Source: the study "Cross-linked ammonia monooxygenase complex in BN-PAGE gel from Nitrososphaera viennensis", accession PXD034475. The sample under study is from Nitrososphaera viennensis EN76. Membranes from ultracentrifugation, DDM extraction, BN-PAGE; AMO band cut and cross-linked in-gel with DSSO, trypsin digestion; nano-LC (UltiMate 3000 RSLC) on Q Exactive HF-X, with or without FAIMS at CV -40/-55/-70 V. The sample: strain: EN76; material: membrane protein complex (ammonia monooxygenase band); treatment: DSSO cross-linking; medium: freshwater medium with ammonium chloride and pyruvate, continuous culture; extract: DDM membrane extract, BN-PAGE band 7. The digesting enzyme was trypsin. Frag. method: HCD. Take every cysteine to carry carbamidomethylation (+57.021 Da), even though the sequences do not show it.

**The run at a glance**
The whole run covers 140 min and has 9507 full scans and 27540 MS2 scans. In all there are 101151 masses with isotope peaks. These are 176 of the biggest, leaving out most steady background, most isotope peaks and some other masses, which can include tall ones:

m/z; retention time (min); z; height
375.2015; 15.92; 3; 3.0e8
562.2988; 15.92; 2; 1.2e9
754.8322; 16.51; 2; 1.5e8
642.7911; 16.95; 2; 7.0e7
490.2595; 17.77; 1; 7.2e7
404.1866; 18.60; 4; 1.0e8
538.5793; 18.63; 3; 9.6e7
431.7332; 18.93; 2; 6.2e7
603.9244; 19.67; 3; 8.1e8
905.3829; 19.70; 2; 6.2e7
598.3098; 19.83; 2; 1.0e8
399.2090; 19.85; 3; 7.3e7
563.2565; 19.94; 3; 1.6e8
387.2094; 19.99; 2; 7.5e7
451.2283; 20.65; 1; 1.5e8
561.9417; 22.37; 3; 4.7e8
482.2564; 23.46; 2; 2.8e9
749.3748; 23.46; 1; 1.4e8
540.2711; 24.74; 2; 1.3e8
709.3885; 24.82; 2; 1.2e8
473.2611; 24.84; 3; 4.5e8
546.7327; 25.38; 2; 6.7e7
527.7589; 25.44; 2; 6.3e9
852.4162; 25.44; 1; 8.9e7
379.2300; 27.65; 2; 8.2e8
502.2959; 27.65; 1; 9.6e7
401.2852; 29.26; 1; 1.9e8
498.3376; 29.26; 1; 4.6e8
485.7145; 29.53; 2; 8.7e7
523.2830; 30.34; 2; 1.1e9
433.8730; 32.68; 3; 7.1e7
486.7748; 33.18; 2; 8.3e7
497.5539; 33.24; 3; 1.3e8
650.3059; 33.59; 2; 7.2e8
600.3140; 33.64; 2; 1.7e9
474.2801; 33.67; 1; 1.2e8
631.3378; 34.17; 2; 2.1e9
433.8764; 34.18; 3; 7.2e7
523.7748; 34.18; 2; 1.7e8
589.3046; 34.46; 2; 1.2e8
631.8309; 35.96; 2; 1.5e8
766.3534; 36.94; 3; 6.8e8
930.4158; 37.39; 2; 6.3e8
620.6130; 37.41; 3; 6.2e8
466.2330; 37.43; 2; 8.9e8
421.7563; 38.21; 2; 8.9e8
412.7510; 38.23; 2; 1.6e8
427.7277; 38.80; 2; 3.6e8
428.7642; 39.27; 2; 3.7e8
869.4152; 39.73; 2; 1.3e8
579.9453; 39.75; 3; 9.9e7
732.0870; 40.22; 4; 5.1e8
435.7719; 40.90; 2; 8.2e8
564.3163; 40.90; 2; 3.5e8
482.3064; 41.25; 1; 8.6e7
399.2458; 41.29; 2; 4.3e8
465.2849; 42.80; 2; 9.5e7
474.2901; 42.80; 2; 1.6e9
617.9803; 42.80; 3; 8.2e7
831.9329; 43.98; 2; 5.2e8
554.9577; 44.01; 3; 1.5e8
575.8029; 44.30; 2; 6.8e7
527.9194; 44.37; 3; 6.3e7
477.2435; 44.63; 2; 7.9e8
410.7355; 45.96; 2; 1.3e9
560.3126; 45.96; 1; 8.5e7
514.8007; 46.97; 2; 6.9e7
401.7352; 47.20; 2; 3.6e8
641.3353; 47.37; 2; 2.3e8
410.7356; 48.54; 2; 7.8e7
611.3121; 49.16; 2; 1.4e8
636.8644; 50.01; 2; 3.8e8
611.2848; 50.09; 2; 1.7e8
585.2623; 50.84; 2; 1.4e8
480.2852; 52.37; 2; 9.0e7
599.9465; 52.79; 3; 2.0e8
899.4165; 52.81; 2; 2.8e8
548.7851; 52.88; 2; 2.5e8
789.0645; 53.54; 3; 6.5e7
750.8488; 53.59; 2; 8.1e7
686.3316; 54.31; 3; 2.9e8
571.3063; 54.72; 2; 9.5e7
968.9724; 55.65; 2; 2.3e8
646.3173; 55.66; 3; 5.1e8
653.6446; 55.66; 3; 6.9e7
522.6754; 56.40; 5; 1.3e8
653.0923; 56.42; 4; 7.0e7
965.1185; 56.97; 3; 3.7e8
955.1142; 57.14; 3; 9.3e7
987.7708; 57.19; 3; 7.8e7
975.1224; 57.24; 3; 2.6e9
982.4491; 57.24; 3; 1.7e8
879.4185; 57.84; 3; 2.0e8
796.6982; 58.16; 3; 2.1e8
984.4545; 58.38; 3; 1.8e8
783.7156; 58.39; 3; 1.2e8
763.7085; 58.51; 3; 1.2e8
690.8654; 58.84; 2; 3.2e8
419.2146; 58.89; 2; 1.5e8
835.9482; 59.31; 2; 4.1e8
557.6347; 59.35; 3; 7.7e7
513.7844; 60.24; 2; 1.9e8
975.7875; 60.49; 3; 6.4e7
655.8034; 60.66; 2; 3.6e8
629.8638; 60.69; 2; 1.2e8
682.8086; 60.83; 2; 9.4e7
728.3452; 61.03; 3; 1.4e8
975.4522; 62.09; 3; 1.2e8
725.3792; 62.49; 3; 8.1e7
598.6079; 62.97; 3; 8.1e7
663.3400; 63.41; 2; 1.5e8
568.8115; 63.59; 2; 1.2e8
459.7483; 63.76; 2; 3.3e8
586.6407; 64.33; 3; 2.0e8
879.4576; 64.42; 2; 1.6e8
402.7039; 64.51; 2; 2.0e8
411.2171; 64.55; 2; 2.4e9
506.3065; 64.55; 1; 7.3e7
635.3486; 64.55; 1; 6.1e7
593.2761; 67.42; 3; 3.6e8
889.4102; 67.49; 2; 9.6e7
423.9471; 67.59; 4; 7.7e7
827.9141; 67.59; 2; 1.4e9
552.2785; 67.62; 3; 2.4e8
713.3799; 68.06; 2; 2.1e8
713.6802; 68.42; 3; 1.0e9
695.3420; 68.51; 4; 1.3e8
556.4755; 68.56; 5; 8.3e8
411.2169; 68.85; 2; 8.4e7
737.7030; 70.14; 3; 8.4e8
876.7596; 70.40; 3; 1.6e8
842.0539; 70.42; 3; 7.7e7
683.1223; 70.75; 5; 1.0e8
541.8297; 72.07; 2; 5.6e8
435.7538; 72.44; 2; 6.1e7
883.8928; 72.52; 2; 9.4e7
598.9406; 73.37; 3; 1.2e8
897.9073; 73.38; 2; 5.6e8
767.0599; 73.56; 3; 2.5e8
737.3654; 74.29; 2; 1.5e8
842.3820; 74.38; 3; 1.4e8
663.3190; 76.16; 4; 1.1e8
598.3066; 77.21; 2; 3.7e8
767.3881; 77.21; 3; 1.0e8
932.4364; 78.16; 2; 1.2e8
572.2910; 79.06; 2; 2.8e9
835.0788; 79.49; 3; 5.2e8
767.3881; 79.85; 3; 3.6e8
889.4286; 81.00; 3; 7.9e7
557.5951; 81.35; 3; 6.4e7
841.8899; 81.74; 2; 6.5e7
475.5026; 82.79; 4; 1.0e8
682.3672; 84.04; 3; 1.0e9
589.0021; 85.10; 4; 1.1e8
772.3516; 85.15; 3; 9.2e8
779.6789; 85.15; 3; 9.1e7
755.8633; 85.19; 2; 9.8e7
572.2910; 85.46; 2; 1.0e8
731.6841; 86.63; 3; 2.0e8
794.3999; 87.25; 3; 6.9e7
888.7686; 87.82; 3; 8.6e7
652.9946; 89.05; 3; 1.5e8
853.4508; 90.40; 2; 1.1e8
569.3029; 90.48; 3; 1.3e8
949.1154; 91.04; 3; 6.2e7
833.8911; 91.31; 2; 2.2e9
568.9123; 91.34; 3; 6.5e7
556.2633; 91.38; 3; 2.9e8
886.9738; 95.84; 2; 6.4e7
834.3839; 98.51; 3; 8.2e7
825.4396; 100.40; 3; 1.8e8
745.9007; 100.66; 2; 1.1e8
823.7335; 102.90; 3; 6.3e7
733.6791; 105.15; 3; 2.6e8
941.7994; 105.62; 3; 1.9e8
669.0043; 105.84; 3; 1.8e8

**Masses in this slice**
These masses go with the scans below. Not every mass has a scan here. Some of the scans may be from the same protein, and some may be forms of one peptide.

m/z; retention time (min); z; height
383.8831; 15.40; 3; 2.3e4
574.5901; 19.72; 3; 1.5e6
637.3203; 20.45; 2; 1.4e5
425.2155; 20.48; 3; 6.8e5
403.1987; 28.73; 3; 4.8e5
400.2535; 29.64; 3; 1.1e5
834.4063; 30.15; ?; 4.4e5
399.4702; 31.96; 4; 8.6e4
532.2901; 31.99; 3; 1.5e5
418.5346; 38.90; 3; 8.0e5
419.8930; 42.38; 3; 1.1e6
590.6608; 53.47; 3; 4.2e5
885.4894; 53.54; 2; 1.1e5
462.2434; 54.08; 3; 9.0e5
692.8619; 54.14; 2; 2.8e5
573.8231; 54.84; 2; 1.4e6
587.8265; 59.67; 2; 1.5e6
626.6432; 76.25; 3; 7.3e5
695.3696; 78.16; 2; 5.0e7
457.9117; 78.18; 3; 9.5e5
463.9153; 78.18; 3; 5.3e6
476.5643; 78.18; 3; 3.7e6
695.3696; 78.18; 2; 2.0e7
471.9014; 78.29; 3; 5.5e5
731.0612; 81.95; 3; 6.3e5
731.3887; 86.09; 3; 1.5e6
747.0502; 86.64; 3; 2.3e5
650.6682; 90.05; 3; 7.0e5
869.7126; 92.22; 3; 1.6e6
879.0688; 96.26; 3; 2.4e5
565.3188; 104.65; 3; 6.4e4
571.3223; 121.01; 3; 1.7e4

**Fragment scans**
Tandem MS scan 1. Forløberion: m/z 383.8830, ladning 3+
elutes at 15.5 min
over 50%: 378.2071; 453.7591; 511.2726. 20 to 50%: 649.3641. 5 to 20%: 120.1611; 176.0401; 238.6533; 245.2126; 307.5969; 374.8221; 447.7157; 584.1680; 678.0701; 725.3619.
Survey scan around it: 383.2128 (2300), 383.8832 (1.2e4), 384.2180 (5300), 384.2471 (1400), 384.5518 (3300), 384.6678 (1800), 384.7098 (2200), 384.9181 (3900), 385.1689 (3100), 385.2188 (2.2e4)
Peak labels:
511.2726 → y8++
453.7591 → y7++
378.2071 → precursor-NH3+++
649.3641 → y5
Peptide: KDTRPLTYR
Certainty: highly likely
From: ORC1-type DNA replication protein (cdc6-4, A0A060HMR0)

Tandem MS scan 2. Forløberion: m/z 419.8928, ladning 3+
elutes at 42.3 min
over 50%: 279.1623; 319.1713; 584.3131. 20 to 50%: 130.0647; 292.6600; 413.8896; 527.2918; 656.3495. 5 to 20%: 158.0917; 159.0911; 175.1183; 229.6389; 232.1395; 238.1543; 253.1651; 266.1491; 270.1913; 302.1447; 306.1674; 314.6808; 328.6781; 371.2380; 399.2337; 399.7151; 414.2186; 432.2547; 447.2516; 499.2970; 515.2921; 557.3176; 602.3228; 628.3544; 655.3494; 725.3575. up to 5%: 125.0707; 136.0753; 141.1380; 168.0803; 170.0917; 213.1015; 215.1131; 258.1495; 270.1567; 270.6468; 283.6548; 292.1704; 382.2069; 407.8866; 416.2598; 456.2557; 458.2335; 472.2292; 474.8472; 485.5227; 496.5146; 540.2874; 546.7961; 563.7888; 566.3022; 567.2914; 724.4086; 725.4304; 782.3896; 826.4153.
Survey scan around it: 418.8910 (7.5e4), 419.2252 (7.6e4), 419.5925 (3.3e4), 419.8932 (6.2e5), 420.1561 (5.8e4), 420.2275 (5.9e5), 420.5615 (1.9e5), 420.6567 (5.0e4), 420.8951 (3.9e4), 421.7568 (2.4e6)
Peak labels:
584.3131 → y6-H2O
319.1713 → y3
292.6600 → y6-H2O++
656.3495 → b5
413.8896 → precursor-H2O+++
399.2337 → b3
628.3544 → a5
175.1183 → y1
159.0911 → W immonium
253.1651 → b2-NH3
414.2186 → precursor-NH3+++
655.3494 → y7-H2O
158.0917 → y1-NH3
432.2547 → y4
232.1395 → y2
270.1913 → b2
371.2380 → a3
515.2921 → y5
602.3228 → y6
328.6781 → b5++
302.1447 → y3-NH3
472.2292 → int. REW
563.7888 → y10-H2O++
826.4153 → b7
258.1495 → y5++
382.2069 → b3-NH3
215.1131 → y2-NH3
Peptide: LREWAST[Dehydrated]LSGR
Certainty: highly likely
From: Archaeal thermosome (thsA, A0A060HVX6)

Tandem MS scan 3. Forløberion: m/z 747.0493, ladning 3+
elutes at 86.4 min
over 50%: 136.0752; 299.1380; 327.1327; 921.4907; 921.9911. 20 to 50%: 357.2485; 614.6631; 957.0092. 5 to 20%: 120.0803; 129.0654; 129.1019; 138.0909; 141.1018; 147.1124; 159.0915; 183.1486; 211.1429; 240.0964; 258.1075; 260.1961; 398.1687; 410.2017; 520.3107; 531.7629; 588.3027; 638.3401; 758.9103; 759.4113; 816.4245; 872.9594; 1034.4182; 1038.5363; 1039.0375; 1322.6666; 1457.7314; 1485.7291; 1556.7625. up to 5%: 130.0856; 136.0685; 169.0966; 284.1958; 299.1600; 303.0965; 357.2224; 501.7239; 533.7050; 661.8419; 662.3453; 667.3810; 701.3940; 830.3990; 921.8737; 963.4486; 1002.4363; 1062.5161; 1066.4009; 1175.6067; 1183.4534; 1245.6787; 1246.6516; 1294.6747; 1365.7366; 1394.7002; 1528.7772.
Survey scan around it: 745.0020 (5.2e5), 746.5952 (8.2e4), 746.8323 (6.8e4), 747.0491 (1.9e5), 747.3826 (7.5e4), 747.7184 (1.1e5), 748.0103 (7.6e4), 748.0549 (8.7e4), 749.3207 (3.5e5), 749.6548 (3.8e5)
Peak labels:
136.0752 → Y immonium
299.1380 → a2
921.9911 → y16++ isotope
921.4907 → y16++
327.1327 → b2
957.0092 → y17++
357.2485 → y3
614.6631 → y16+++
183.1486 → int. PI-CO
120.0803 → F immonium
147.1124 → y1
872.9594 → y15++
520.3107 → y4
816.4245 → y14++
398.1687 → b3
1039.0375 → y18++ isotope
759.4113 → y13++ isotope
638.3401 → y17+++
211.1429 → int. PI
758.9103 → y13++
260.1961 → y2
129.1019 → y1-H2O
1038.5363 → y18++
141.1018 → int. AP-CO
701.3940 → y12++
169.0966 → int. AP
667.3810 → y5
1245.6787 → y11
130.0856 → y1-NH3
Peptide: YYAPIDDRPGPDVLFYPLK
Certainty: almost certain
From: Uncharacterized protein (NVIE_012040, A0A060HIU4)

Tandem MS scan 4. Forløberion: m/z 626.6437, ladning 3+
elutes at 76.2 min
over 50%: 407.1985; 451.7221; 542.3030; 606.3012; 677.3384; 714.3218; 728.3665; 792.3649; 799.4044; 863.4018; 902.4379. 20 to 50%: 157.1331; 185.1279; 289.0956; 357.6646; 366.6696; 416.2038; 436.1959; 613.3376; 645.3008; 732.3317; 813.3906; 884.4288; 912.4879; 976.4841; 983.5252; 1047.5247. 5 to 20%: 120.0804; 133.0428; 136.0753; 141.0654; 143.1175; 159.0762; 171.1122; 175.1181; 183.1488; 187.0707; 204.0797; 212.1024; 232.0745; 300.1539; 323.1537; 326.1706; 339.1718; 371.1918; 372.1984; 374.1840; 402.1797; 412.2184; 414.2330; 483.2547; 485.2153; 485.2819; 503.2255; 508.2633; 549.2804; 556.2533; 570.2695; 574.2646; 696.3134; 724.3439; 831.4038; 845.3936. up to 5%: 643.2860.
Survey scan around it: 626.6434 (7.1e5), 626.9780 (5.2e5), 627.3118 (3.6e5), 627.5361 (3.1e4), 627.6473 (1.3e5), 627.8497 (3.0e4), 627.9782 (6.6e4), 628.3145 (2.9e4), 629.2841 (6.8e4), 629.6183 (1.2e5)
Peak labels:
792.3649 → y7
863.4018 → y8
606.3012 → y5
714.3218 → b8-H2O
728.3665 → y7-CH4SO
799.4044 → y8-CH4SO
677.3384 → y6
902.4379 → b10
542.3030 → y5-CH4SO
613.3376 → y6-CH4SO
976.4841 → y9
732.3317 → b8
436.1959 → y3
912.4879 → y9-CH4SO
289.0956 → b3
884.4288 → b10-H2O
157.1331 → int. AL-CO
813.3906 → b9-H2O
645.3008 → b7
185.1279 → int. AL
1047.5247 → y10
983.5252 → y10-CH4SO
232.0745 → b2
402.1797 → b4
549.2804 → y4
300.1539 → int. LAD
574.2646 → b6
204.0797 → a2
372.1984 → y3-CH4SO
175.1181 → y1
374.1840 → a4
831.4038 → b9
371.1918 → int. ALAD
141.0654 → int. AS-H2O
485.2819 → y4-CH4SO
503.2255 → b5
485.2153 → b5-H2O
187.0707 → int. AD
133.0428 → a1
159.0762 → int. AS
556.2533 → b6-H2O
171.1122 → int. GI
339.1718 → y6++
845.3936 → y8-H2O
143.1175 → int. GI-CO
Peptide: CAGITAASVALADAGINM[Oxidation]R
Certainty: almost certain
From: Exosome complex component Rrp41 (ecx1, A0A060HEZ9)

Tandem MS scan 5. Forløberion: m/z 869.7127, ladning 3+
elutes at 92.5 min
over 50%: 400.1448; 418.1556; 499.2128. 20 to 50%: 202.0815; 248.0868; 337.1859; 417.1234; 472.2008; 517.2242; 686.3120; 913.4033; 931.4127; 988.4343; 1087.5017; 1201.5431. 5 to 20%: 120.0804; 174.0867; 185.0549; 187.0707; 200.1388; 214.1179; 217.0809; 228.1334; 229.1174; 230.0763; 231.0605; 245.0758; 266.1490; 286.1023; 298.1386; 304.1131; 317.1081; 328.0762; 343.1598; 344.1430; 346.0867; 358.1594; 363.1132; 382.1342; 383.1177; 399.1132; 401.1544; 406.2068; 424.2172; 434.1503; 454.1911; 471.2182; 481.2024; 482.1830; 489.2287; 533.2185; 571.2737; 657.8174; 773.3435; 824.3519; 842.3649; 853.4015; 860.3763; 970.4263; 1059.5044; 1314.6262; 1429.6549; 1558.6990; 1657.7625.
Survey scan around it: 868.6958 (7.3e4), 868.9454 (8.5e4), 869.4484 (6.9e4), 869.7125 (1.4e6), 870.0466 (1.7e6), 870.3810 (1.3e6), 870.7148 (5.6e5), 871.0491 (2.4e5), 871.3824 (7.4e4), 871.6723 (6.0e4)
Peak labels:
400.1448 → b4-H2O
499.2128 → b5-H2O
418.1556 → b4
202.0815 → b2
1087.5017 → b11
517.2242 → b5
248.0868 → y2
337.1859 → int. PPAA
417.1234 → y4-NH3
472.2008 → int. NLDE
230.0763 → y2-H2O
317.1081 → b3
231.0605 → y2-NH3
434.1503 → y4
245.0758 → int. DE
120.0804 → F immonium
489.2287 → a5
228.1334 → int. NL
266.1490 → int. PPA
346.0867 → y3-NH3
363.1132 → y3
424.2172 → int. PPAAS
286.1023 → int. SDT-H2O
343.1598 → int. NLD
174.0867 → a2
217.0809 → int. DT
344.1430 → int. DEV
187.0707 → int. AD
185.0549 → b2-NH3
214.1179 → int. VN
853.4015 → b9
358.1594 → int. LDE
533.2185 → y5
1059.5044 → a11
229.1174 → int. LD
304.1131 → int. SDT
200.1388 → int. NL-CO
Peptide: NSDTVPPAASFDSSAGVNLDEVADND
Certainty: highly likely
From: Putative mechanosensitive ion channel MscS (mscS, A0A060HKT3)

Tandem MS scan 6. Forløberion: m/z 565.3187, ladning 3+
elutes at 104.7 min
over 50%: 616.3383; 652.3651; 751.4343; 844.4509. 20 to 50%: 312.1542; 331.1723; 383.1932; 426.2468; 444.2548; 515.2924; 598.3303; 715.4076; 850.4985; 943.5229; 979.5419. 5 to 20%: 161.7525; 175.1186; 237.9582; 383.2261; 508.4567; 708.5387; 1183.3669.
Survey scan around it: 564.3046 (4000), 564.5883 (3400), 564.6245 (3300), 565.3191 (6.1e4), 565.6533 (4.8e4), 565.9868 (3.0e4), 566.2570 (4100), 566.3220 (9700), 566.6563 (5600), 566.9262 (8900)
Peak labels:
616.3383 → y6
844.4509 → y8
751.4343 → b8
652.3651 → b7
715.4076 → y7
515.2924 → y5
444.2548 → y4
312.1542 → int. PDV
598.3303 → y6-H2O
979.5419 → b10
383.1932 → int. PDVA
943.5229 → y9
426.2468 → y4-H2O
850.4985 → b9
331.1723 → y3
175.1186 → y1
Peptide: LPDVAGVVVEVTALS[Dehydrated]SR
Certainty: about even
Runners-up: LPDVAGVVVEVTALSS[Dehydrated]R (about even)
Same sequence; the site is what is uncertain.
From: Putative mechanosensitive ion channel MscS (mscS, A0A060HKT3)

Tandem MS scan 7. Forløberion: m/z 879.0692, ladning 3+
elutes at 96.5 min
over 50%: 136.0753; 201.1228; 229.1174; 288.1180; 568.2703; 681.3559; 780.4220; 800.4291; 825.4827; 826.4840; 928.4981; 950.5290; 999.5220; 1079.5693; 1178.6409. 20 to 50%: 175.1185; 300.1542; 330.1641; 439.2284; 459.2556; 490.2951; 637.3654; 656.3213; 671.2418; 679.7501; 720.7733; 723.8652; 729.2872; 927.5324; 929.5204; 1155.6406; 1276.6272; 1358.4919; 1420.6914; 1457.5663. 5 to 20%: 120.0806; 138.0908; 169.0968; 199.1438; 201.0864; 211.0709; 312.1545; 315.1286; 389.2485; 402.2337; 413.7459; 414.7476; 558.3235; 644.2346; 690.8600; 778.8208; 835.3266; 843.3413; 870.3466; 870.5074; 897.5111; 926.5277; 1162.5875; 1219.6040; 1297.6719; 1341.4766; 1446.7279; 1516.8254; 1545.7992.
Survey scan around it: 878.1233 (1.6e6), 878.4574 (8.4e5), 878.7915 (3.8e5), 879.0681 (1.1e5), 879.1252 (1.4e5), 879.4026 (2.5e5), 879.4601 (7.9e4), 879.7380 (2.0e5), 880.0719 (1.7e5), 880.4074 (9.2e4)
Peak labels:
780.4220 → y6
681.3559 → y5
1079.5693 → y9
950.5290 → y8
136.0753 → Y immonium
1178.6409 → y10
568.2703 → y4
1457.5663 → b13
175.1185 → y1
439.2284 → y3
1358.4919 → b12
671.2418 → b12-NH3++
679.7501 → b12++
729.2872 → b13++
720.7733 → b13-NH3++
201.0864 → int. EA
843.3413 → b15++
1341.4766 → b12-NH3
644.2346 → b11++
778.8208 → b14++
199.1438 → int. VV
870.3466 → b16-NH3++
Peptide: DNNNNNYHADDAVVEAVVLEYTR
Certainty: highly likely
From: HTH marR-type domain-containing protein (NVIE_020510, A0A060HS29)
Probable second peptide in the scan: DLAENLSSEGAEGSGGYAQYFTTIR/3 at m/z 879.41, with b2 229.1174, b3 300.1542, y3 389.2485, y4 490.2951, y5 637.3654, b6 656.3213, y6 800.4291, y8 999.5220, y9 1162.5875, y10 1219.6040, y11 1276.6272, y13 1420.6914

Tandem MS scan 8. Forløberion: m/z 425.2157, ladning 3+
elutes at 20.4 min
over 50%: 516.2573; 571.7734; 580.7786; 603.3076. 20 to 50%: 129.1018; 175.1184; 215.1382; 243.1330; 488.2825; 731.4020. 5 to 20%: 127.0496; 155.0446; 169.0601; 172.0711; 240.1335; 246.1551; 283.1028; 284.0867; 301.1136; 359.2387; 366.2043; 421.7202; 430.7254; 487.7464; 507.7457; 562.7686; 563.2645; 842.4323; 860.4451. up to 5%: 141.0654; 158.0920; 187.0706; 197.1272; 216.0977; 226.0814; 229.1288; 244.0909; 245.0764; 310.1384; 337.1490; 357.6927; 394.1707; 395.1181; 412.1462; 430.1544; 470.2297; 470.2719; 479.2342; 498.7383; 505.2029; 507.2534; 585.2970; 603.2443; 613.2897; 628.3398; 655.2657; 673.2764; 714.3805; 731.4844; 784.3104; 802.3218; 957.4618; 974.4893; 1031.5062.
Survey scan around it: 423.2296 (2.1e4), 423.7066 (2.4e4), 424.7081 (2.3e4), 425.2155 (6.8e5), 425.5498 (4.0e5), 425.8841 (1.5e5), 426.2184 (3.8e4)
Peak labels:
580.7786 → y10++
516.2573 → y9++
603.3076 → y5
571.7734 → y10-H2O++
215.1382 → a2
731.4020 → y6
175.1184 → y1
488.2825 → y4
243.1330 → b2
359.2387 → y3
860.4451 → y7
283.1028 → int. EGN-H2O
246.1551 → y2
172.0711 → int. GN
421.7202 → y7-H2O++
366.2043 → y6++
487.7464 → y8++
301.1136 → int. EGN
507.7457 → y9-NH3++
842.4323 → y7-H2O
169.0601 → int. EG-H2O
430.7254 → y7++
244.0909 → int. NE
229.1288 → y2-NH3
470.2719 → y4-H2O
158.0920 → y1-NH3
187.0706 → int. EG
507.2534 → y9-H2O++
974.4893 → y8
479.2342 → y8-NH3++
245.0764 → int. DE
357.6927 → y6-NH3++
585.2970 → y5-H2O
430.1544 → int. EGNE
226.0814 → int. NE-H2O
216.0977 → int. NE-CO
1031.5062 → y9
714.3805 → y6-NH3
957.4618 → y8-NH3
Peptide: IEGNEKDELAR
Certainty: almost certain
From: Archaeal thermosome (thsA, A0A060HVX6)

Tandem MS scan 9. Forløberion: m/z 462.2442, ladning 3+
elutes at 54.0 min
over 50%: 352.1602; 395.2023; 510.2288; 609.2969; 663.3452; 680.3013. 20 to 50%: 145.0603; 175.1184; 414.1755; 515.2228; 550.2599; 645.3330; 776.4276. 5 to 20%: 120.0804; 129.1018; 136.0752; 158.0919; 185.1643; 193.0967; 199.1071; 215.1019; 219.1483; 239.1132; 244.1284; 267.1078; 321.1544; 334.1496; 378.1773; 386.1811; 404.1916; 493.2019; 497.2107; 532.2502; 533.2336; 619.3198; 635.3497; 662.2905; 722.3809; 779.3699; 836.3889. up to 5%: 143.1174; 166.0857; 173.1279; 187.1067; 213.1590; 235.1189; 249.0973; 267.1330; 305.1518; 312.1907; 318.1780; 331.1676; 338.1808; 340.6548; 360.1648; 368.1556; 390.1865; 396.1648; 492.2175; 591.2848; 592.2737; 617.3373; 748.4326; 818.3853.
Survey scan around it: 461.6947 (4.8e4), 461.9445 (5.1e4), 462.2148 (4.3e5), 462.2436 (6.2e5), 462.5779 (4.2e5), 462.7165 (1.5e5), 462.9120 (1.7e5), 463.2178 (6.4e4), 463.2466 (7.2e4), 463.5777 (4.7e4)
Peak labels:
510.2288 → y4
609.2969 → y5
395.2023 → y3
663.3452 → b6
352.1602 → b3
776.4276 → b7
645.3330 → b6-H2O
175.1184 → y1
550.2599 → b5
532.2502 → b5-H2O
136.0752 → Y immonium
635.3497 → y11++
199.1071 → int. PT
722.3809 → y6
158.0919 → y1-NH3
334.1496 → b3-H2O
185.1643 → int. IV-CO
215.1019 → b2
378.1773 → y3-NH3
321.1544 → y2-NH3
493.2019 → y4-NH3
187.1067 → a2
305.1518 → y5++
492.2175 → y4-H2O
748.4326 → a7
235.1189 → int. HP
338.1808 → y2
312.1907 → int. PTI
592.2737 → y5-NH3
591.2848 → y5-H2O
213.1590 → int. IV
Peptide: DVHPTIIVDGYR
Certainty: almost certain
From: Archaeal thermosome (thsA, A0A060HVX6)

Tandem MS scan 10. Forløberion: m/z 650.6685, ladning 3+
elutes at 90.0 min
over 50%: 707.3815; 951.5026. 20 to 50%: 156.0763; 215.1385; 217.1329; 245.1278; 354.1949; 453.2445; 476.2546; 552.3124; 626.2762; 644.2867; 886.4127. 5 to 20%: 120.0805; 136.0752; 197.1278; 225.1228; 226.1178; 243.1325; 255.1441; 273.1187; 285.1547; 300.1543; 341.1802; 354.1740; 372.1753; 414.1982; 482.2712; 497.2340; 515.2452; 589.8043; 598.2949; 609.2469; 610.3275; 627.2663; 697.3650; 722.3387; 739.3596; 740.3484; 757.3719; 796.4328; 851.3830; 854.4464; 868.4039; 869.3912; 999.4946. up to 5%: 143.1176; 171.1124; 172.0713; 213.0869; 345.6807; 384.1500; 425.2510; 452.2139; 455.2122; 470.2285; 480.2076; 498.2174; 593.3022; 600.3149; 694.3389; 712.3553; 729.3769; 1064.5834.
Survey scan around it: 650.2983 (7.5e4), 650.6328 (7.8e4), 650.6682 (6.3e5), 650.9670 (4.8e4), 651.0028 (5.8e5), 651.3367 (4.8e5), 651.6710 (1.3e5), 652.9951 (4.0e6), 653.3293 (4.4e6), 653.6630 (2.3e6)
Peak labels:
707.3815 → y6
951.5026 → y8
217.1329 → int. PF-CO
354.1949 → y6++
453.2445 → int. PQQV
476.2546 → y8++
156.0763 → y1
886.4127 → b8
245.1278 → int. PF
626.2762 → b6-H2O
644.2867 → b6
552.3124 → int. PQQVV
215.1385 → a2
354.1740 → int. PQQ
226.1178 → int. PQ
697.3650 → int. PFPQQV
627.2663 → b6-NH3
869.3912 → b8-NH3
854.4464 → y7
757.3719 → b7
120.0805 → F immonium
868.4039 → b8-H2O
243.1325 → b2
225.1228 → b2-H2O
739.3596 → b7-H2O
740.3484 → b7-NH3
255.1441 → y2
414.1982 → int. NGIE
610.3275 → y5
999.4946 → b9
482.2712 → y4
300.1543 → int. GIE
598.2949 → int. PFPQQ
273.1187 → int. TNG
285.1547 → int. NGI
372.1753 → b3
455.2122 → b4-H2O
345.6807 → y6-NH3++
143.1176 → int. GI-CO
593.3022 → y5-NH3
171.1124 → int. GI
1064.5834 → y9
172.0713 → int. NG
729.3769 → a7
Peptide: ELETNGIEIPFPQQVVH
Certainty: almost certain
From: Putative mechanosensitive ion channel MscS (mscS, A0A060HKT3)

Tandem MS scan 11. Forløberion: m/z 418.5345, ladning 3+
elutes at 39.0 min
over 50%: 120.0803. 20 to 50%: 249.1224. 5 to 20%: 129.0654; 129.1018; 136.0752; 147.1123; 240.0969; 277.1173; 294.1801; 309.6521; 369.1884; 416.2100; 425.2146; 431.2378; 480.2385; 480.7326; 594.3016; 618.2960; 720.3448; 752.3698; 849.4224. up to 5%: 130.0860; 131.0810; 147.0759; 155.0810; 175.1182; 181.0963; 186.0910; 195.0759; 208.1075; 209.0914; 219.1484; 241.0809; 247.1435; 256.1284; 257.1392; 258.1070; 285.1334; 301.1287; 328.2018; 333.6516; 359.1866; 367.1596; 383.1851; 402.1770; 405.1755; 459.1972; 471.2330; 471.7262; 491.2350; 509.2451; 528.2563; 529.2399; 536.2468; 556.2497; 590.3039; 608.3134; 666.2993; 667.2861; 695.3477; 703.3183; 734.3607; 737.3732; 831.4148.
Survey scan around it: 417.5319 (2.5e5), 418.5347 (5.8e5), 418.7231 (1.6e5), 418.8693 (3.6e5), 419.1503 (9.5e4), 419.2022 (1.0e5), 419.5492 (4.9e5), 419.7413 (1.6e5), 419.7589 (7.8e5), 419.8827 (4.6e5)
Peak labels:
120.0803 → F immonium
249.1224 → a2
425.2146 → y7++
480.7326 → y8-NH3++
849.4224 → y7
480.2385 → y8-H2O++
277.1173 → b2
752.3698 → y6
294.1801 → y2
431.2378 → y3
240.0969 → int. EQ-H2O
147.1123 → y1
136.0752 → Y immonium
594.3016 → y4
129.1018 → y1-H2O
416.2100 → y7-H2O++
405.1755 → b3
285.1334 → int. HF
258.1070 → int. EQ
556.2497 → int. PGTYH
695.3477 → y5
301.1287 → int. YH
130.0860 → y1-NH3
831.4148 → y7-H2O
155.0810 → int. PG
734.3607 → y6-H2O
703.3183 → int. PGTYHF
459.1972 → int. GTYH
257.1392 → int. HF-CO
256.1284 → int. PGT
402.1770 → int. TYH
Peptide: FEQPGTYHFK
Certainty: almost certain
From: Uncharacterized protein (NVIE_012040, A0A060HIU4)

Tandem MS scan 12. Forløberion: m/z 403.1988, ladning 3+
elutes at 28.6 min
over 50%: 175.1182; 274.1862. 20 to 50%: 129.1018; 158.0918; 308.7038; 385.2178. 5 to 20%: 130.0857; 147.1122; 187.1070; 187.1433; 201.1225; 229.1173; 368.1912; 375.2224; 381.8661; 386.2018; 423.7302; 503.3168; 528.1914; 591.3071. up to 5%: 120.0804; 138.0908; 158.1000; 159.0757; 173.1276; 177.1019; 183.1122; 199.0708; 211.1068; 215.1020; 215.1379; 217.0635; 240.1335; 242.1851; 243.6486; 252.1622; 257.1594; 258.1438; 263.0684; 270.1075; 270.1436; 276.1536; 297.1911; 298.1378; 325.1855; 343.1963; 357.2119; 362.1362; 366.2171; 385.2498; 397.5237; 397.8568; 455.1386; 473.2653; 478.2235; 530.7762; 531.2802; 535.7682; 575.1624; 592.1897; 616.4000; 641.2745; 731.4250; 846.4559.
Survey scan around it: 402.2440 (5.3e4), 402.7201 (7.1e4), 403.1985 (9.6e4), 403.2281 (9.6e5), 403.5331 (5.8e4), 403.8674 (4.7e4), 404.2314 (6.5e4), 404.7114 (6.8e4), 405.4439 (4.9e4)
Peak labels:
129.1018 → y1-H2O
308.7038 → y5++
381.8661 → precursor-CH4SO+++
375.2224 → y3
503.3168 → y4
528.1914 → b5-CH4SO
423.7302 → y7++
147.1122 → y1
130.0857 → y1-NH3
258.1438 → y2-H2O
298.1378 → b3-CH4SO
846.4559 → y7
276.1536 → y2
252.1622 → y4++
397.8568 → precursor-NH3+++ isotope
473.2653 → y8++
263.0684 → b2
397.5237 → precursor-NH3+++
366.2171 → y6++
616.4000 → y5
531.2802 → y9++ isotope
592.1897 → b5
362.1362 → b3
731.4250 → y6
243.6486 → y4-NH3++
641.2745 → b6-CH4SO
357.2119 → y3-H2O
199.0708 → b2-CH4SO
530.7762 → y9++
Peptide: M[Oxidation]DVDDIKVEK
Certainty: almost certain
From: Archaeal thermosome (thsA, A0A060HVX6)

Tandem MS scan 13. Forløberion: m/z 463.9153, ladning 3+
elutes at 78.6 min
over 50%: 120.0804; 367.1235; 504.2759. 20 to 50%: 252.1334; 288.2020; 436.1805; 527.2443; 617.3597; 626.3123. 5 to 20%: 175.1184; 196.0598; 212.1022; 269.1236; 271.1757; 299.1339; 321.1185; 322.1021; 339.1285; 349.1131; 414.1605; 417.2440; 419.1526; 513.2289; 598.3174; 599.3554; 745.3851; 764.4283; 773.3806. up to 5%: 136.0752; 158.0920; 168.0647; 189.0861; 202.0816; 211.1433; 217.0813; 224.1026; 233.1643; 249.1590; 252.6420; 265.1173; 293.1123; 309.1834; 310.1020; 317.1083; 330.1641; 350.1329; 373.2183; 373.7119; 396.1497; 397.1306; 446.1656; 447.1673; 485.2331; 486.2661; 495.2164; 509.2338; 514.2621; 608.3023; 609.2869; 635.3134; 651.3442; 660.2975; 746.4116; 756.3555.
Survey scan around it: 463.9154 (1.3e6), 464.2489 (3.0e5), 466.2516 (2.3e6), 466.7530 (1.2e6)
Peak labels:
120.0804 → F immonium
504.2759 → y4
617.3597 → y5
288.2020 → y2
626.3123 → b6
527.2443 → b5
414.1605 → int. PNSD
598.3174 → a6
773.3806 → b7
175.1184 → y1
417.2440 → y3
513.2289 → int. PNSDV
764.4283 → y6
212.1022 → int. PN
299.1339 → int. PNS
599.3554 → y5-H2O
745.3851 → a7
271.1757 → y2-NH3
217.0813 → int. SE
660.2975 → int. PNSDVF
509.2338 → b5-H2O
746.4116 → y6-H2O
756.3555 → b7-NH3
309.1834 → y5++
158.0920 → y1-NH3
252.6420 → y4++
317.1083 → int. NSD
486.2661 → y4-H2O
202.0816 → int. NS
608.3023 → b6-H2O
609.2869 → b6-NH3
189.0861 → int. SE-CO
373.7119 → y6-H2O++
330.1641 → int. LSE
211.1433 → b2
Peptide: LPNSDVFLSEIR
Certainty: almost certain
From: Putative mechanosensitive ion channel MscS (mscS, A0A060HKT3)

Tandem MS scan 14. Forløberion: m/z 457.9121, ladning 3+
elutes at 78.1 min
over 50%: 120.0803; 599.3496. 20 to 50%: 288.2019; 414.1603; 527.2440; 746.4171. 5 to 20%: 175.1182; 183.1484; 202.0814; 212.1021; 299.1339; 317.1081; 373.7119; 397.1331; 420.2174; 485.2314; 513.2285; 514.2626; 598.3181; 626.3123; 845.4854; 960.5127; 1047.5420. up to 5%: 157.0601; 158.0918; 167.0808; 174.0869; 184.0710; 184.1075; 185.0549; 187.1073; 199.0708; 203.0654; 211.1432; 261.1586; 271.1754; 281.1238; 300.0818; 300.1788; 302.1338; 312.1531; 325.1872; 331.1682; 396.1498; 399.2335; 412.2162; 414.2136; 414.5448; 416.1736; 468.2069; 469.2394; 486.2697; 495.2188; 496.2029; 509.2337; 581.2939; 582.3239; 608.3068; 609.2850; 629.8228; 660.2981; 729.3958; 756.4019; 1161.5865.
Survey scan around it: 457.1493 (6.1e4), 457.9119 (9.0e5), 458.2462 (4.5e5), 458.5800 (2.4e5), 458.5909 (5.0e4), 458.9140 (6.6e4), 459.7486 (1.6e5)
Compared with scan 13, the neutral mass is about 18.01 Da lighter. Recurring here: scan 13's b2, b5, b6, y1 and y2. Shifted by that mass, divided by the ion's charge: scan 13's y3 to 399.2335, y4 to 486.2697, y5 to 599.3496, y5++ to 300.1788, y6 to 746.4171.
Peak labels:
120.0803 → F immonium
599.3496 → y5
746.4171 → y6
414.1603 → int. PNSD
288.2019 → y2
527.2440 → b5
212.1021 → int. PN
513.2285 → int. PNSDV
373.7119 → y6++
420.2174 → y11+++
626.3123 → b6
175.1182 → y1
598.3181 → a6
202.0814 → int. NS
845.4854 → y7
1047.5420 → y9
299.1339 → int. PNS
317.1081 → int. NSD
960.5127 → y8
183.1484 → a2
300.1788 → y5++
1161.5865 → y10
211.1432 → b2
184.1075 → int. PN-CO
486.2697 → y4
629.8228 → y11++
509.2337 → b5-H2O
174.0869 → int. NS-CO
302.1338 → int. SDV
609.2850 → b6-NH3
582.3239 → y5-NH3
581.2939 → y10++
185.0549 → int. SD-H2O
199.0708 → int. SE[Dehydrated]
261.1586 → int. FL
184.0710 → int. NS-H2O
271.1754 → y2-NH3
399.2335 → y3
660.2981 → int. PNSDVF
158.0918 → y1-NH3
203.0654 → int. SD
312.1531 → int. LSE[Dehydrated]
325.1872 → b3
416.1736 → int. NSDV
412.2162 → b4
608.3068 → b6-H2O
729.3958 → y6-NH3
281.1238 → int. PNS-H2O
469.2394 → y4-NH3
Peptide: LPNSDVFLSE[Dehydrated]IR
Certainty: about even
Runners-up: LPNSDVFLS[Dehydrated]EIR (less likely)
Same sequence; the site is what is uncertain.
From: Putative mechanosensitive ion channel MscS (mscS, A0A060HKT3)

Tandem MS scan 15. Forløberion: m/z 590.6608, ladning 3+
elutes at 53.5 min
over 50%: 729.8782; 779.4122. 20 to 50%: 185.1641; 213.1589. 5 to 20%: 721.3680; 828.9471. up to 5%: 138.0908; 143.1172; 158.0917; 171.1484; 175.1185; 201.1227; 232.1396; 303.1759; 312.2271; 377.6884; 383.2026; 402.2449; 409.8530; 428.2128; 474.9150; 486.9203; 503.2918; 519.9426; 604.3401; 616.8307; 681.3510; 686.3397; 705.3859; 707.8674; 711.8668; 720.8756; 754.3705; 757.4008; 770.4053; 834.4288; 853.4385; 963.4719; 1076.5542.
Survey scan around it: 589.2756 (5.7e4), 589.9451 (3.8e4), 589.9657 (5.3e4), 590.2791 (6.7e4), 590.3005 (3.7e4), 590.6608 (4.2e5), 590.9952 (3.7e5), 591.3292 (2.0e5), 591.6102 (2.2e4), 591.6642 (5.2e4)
Peak labels:
729.8782 → y13++
779.4122 → y14++
185.1641 → a2
213.1589 → b2
828.9471 → y15++
721.3680 → y13-NH3++
503.2918 → y5
616.8307 → y11++
175.1185 → y1
303.1759 → y3
705.3859 → y7
720.8756 → y13-H2O++
402.2449 → y4
486.9203 → y13+++
312.2271 → b3
604.3401 → y6
834.4288 → y8
1076.5542 → y10
681.3510 → y12++
770.4053 → y14-H2O++
963.4719 → y9
754.3705 → int. PERLEE
383.2026 → int. PER
158.0917 → y1-NH3
232.1396 → y2
519.9426 → y14+++
201.1227 → int. TV
Peptide: LVVPERLEETTTVAGR
Certainty: almost certain
From: Bmp family protein (NVIE_007390, A0A060HE73)

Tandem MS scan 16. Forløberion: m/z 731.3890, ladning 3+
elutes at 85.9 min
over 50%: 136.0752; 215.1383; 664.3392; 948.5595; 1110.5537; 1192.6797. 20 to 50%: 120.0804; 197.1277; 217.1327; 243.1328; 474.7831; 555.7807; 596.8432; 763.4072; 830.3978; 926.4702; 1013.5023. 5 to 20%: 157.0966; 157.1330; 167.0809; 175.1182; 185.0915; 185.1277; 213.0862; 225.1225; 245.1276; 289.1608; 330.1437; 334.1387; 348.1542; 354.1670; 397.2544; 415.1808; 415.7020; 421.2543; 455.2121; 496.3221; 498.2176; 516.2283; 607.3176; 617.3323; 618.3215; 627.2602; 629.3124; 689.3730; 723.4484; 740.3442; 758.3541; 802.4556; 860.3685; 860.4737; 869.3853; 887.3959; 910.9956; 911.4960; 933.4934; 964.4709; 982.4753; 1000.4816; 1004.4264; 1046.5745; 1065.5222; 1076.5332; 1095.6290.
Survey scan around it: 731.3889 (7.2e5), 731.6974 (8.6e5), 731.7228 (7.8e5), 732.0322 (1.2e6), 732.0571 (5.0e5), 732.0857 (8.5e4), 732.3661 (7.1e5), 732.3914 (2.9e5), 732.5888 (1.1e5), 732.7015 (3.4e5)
Peak labels:
1192.6797 → y10
948.5595 → y8
215.1383 → a2
474.7831 → y8++
120.0804 → F immonium
243.1328 → b2
596.8432 → y10++
225.1225 → b2-H2O
415.1808 → int. N[Deamidated]GIE
887.3959 → b8
627.2602 → b6-H2O
869.3853 → b8-H2O
397.2544 → y3
740.3442 → b7-H2O
723.4484 → y6
911.4960 → y16++ isotope
455.2121 → b4-H2O
354.1670 → b3-H2O
982.4753 → b9-H2O
689.3730 → int. PQQVVH
1095.6290 → y9
860.4737 → y15++
496.3221 → y4
910.9956 → y16++
758.3541 → b7
1000.4816 → b9
Peptide: ELETN[Deamidated]GIEIPFPQQVVHIK
Certainty: highly likely
From: Putative mechanosensitive ion channel MscS (mscS, A0A060HKT3)

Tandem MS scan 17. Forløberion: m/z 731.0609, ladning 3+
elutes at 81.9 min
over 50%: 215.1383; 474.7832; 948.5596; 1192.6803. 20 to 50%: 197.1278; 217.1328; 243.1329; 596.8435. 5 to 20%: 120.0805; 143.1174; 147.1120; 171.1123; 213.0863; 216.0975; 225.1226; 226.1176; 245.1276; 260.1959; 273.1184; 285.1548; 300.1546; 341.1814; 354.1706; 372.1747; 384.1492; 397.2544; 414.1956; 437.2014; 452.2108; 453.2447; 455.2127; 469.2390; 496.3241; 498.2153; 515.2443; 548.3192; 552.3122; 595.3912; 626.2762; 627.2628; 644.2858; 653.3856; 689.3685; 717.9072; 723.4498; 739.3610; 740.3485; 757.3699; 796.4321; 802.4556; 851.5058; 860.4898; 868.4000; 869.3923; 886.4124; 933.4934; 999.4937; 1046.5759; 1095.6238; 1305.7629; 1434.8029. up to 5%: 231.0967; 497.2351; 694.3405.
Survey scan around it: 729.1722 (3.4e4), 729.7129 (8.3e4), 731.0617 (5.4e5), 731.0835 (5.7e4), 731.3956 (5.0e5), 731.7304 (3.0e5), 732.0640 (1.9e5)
Against scan 16, the neutral mass is about 0.98 Da lighter. The peaks in common include that scan's y3, y4, y6, y8, y8++, y9, y10 and y10++. Shifted by that mass: scan 16's b7 to 757.3699, b8 to 886.4124, b9 to 999.4937.
Peak labels:
1192.6803 → y10
948.5596 → y8
474.7832 → y8++
215.1383 → a2
596.8435 → y10++
217.1328 → int. PF-CO
243.1329 → b2
626.2762 → b6-H2O
225.1226 → b2-H2O
397.2544 → y3
300.1546 → int. GIE
886.4124 → b8
723.4498 → y6
245.1276 → int. PF
1095.6238 → y9
226.1176 → int. PQ
689.3685 → int. PQQVVH
414.1956 → int. NGIE
171.1123 → int. GI
644.2858 → b6
496.3241 → y4
868.4000 → b8-H2O
653.3856 → y11++
285.1548 → int. NGI
213.0863 → int. ET-H2O
120.0805 → F immonium
273.1184 → int. TNG
1434.8029 → y12
453.2447 → int. PQQV
627.2628 → b6-NH3
1305.7629 → y11
548.3192 → y9++
757.3699 → b7
999.4937 → b9
869.3923 → b8-NH3
455.2127 → b4-H2O
740.3485 → b7-NH3
143.1174 → int. GI-CO
595.3912 → y5
260.1959 → y2
851.5058 → y7
717.9072 → y12++
552.3122 → int. PQQVV
739.3610 → b7-H2O
372.1747 → b3
147.1120 → y1
216.0975 → int. TN
231.0967 → int. ET
Peptide: ELETNGIEIPFPQQVVHIK
Certainty: almost certain
From: Putative mechanosensitive ion channel MscS (mscS, A0A060HKT3)

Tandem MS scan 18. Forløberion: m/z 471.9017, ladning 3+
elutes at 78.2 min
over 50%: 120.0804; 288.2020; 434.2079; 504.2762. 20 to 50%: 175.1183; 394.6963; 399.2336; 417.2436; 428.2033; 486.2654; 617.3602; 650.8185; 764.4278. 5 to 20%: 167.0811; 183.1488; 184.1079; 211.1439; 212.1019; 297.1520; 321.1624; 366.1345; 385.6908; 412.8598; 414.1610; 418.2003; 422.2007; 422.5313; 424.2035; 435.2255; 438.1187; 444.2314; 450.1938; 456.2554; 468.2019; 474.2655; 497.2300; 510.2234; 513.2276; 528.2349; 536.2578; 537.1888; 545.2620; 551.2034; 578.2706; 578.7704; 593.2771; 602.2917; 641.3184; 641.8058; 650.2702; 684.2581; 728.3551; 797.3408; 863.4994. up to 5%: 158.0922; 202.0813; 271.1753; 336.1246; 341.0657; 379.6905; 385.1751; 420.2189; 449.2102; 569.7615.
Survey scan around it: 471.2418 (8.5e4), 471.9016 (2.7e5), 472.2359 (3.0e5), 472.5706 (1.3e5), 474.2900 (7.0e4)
Peak labels: nothing assigned
Peptide: unidentified

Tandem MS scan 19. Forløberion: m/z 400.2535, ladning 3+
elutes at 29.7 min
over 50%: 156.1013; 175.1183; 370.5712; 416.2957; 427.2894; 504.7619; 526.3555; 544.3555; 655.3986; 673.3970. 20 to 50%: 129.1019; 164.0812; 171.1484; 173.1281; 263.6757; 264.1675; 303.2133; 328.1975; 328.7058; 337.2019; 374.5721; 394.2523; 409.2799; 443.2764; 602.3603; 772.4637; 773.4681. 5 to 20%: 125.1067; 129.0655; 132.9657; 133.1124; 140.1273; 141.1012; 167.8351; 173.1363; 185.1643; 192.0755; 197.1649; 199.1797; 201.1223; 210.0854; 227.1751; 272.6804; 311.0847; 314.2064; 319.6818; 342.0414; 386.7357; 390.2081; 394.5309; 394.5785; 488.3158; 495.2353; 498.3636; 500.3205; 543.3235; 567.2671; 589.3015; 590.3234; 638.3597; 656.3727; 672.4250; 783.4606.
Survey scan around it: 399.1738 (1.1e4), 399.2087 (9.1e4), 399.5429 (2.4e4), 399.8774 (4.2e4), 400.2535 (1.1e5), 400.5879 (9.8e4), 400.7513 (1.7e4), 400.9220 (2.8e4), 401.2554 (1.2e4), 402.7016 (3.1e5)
Peak labels: nothing assigned
Peptide: none found

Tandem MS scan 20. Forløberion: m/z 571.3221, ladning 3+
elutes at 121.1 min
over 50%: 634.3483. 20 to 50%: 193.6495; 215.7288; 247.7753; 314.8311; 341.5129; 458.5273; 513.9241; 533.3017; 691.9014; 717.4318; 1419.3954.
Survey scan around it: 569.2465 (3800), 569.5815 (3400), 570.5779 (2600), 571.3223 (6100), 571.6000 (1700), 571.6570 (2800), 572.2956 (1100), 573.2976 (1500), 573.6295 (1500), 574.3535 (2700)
Peak labels:
634.3483 → y6
533.3017 → y5
Peptide: LPDVAGVVVEVTALSSR
Certainty: about even
From: Putative mechanosensitive ion channel MscS (mscS, A0A060HKT3), if the peptide is right

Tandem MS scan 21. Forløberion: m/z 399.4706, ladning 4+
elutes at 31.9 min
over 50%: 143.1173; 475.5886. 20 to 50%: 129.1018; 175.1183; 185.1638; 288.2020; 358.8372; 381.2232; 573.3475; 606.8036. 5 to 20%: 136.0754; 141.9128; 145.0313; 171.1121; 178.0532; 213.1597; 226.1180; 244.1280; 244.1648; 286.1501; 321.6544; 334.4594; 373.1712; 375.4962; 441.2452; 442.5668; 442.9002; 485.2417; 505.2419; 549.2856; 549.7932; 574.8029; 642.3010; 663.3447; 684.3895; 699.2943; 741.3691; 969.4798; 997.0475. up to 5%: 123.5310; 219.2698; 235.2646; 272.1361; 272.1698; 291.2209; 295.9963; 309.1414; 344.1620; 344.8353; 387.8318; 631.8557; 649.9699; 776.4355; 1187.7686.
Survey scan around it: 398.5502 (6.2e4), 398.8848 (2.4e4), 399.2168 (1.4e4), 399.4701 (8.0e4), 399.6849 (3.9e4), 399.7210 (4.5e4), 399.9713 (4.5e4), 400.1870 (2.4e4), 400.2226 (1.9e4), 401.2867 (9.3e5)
Peak labels:
143.1173 → a2
475.5886 → y13+++
606.8036 → y11++
129.1018 → y1-H2O
505.2419 → y5
244.1648 → y2
442.9002 → y12+++ isotope
321.6544 → y6++
663.3447 → y12++
442.5668 → y12+++
574.8029 → y11-CH4SO++
441.2452 → y5-CH4SO
171.1121 → b2
549.2856 → y10++
642.3010 → y6
485.2417 → y9++
969.4798 → y9
741.3691 → y7
373.1712 → int. DKE
776.4355 → y8-CH4SO
Peptide: GIVLDKEVVHGGM[Oxidation]PK
Certainty: almost certain
From: Archaeal thermosome (thsA, A0A060HVX6)

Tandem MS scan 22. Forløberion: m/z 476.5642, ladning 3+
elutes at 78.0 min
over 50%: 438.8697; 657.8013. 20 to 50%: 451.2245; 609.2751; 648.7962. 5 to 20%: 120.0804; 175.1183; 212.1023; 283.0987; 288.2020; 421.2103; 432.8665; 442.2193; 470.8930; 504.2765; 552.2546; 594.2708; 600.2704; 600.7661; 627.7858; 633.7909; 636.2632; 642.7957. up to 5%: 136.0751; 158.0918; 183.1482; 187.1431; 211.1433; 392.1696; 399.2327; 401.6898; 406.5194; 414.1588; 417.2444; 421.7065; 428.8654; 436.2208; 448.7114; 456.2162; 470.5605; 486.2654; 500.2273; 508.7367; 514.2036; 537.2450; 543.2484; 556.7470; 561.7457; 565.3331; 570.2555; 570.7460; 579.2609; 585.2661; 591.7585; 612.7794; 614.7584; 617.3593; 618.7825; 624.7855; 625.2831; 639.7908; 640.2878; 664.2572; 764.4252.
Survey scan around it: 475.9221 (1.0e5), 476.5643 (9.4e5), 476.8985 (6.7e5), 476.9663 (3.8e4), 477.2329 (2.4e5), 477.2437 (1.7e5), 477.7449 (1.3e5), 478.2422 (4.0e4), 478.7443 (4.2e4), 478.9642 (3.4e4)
Against scan 13, the neutral mass is about 37.95 Da heavier. Shared peaks include scan 13's b2, y1, y2, y3, y4, y5 and y6. Shifted by that mass: scan 13's b6 to 664.2572.
Peak labels:
657.8013 → y11++
438.8697 → y11+++
609.2751 → y10++
648.7962 → y11-H2O++
175.1183 → y1
600.7661 → y10-NH3++
552.2546 → y9++
288.2020 → y2
504.2765 → y4
600.2704 → y10-H2O++
120.0804 → F immonium
636.2632 → a6
212.1023 → int. PN
470.8930 → precursor-NH3+++
500.2273 → y8-NH3++
470.5605 → precursor-H2O+++
399.2327 → y3-H2O
508.7367 → y8++
664.2572 → b6
543.2484 → y9-H2O++
617.3593 → y5
764.4252 → y6
183.1482 → a2
211.1433 → b2
417.2444 → y3
486.2654 → y4-H2O
158.0918 → y1-NH3
406.5194 → y10+++
Peptide: LPNSDVFLSEIR with a calcium ion in place of two protons (+37.947 Da); the site is not settled
Certainty: highly likely
From: Putative mechanosensitive ion channel MscS (mscS, A0A060HKT3)

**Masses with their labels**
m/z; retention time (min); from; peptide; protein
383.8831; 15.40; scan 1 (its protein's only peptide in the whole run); KDTRPLTYR; cdc6-4 (rests on one peptide)
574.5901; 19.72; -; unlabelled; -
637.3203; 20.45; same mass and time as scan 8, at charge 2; IEGNEKDELAR; thsA
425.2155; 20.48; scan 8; IEGNEKDELAR; thsA
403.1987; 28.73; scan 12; M[Oxidation]DVDDIKVEK; thsA
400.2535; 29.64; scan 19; unlabelled; -
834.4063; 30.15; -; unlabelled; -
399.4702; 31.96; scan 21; GIVLDKEVVHGGM[Oxidation]PK; thsA
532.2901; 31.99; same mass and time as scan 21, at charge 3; GIVLDKEVVHGGM[Oxidation]PK; thsA
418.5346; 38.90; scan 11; FEQPGTYHFK; Uncharacterized protein (A0A060HIU4)
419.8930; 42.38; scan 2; LREWAST[Dehydrated]LSGR; thsA
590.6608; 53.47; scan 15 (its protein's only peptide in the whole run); LVVPERLEETTTVAGR; Bmp family protein (A0A060HE73) (rests on one peptide)
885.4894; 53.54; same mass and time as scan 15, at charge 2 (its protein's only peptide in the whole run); LVVPERLEETTTVAGR; Bmp family protein (A0A060HE73) (rests on one peptide)
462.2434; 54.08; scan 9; DVHPTIIVDGYR; thsA
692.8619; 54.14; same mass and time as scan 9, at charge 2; DVHPTIIVDGYR; thsA
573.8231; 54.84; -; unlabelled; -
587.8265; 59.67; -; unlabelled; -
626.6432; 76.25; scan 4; CAGITAASVALADAGINM[Oxidation]R; ecx1
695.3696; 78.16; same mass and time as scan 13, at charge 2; LPNSDVFLSEIR; mscS
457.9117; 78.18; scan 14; LPNSDVFLSE[Dehydrated]IR (site uncertain); mscS
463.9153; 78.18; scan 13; LPNSDVFLSEIR; mscS
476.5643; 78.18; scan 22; LPNSDVFLSEIR and a calcium ion in place of two protons (+37.947 Da), position not fixed by the fragments; mscS
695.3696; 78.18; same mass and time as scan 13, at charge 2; LPNSDVFLSEIR; mscS
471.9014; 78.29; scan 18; unlabelled; -
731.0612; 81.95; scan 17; ELETNGIEIPFPQQVVHIK; mscS
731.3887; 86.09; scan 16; ELETN[Deamidated]GIEIPFPQQVVHIK; mscS
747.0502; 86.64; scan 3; YYAPIDDRPGPDVLFYPLK; Uncharacterized protein (A0A060HIU4)
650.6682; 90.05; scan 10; ELETNGIEIPFPQQVVH; mscS
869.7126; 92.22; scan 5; NSDTVPPAASFDSSAGVNLDEVADND; mscS
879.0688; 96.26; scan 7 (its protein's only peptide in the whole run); DNNNNNYHADDAVVEAVVLEYTR; HTH marR-type domain-containing protein (A0A060HS29) (rests on one peptide)
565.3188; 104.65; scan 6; LPDVAGVVVEVTALS[Dehydrated]SR (site uncertain); mscS
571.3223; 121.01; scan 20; LPDVAGVVVEVTALSSR (uncertain); mscS, if the peptide is right

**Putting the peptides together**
- Scans 2, 8, 9, 12 and 21: 5 peptides of Archaeal thermosome (thsA, A0A060HVX6). These scans cover residues 122-133, 150-160, 199-208, 222-236 and 426-436 of its 554 residues.
- Scans 3 and 11: 2 peptides of Uncharacterized protein (NVIE_012040, A0A060HIU4). These scans cover residues 41-59 and 102-111 of its 274 residues.
- Scans 5, 6, 10, 13, 14, 16, 17 and 22: 5 peptides of Putative mechanosensitive ion channel MscS (mscS, A0A060HKT3). These scans cover residues 138-154, 165-176, 260-278 and 293-318 of its 318 residues. Scan 20 may belong here too.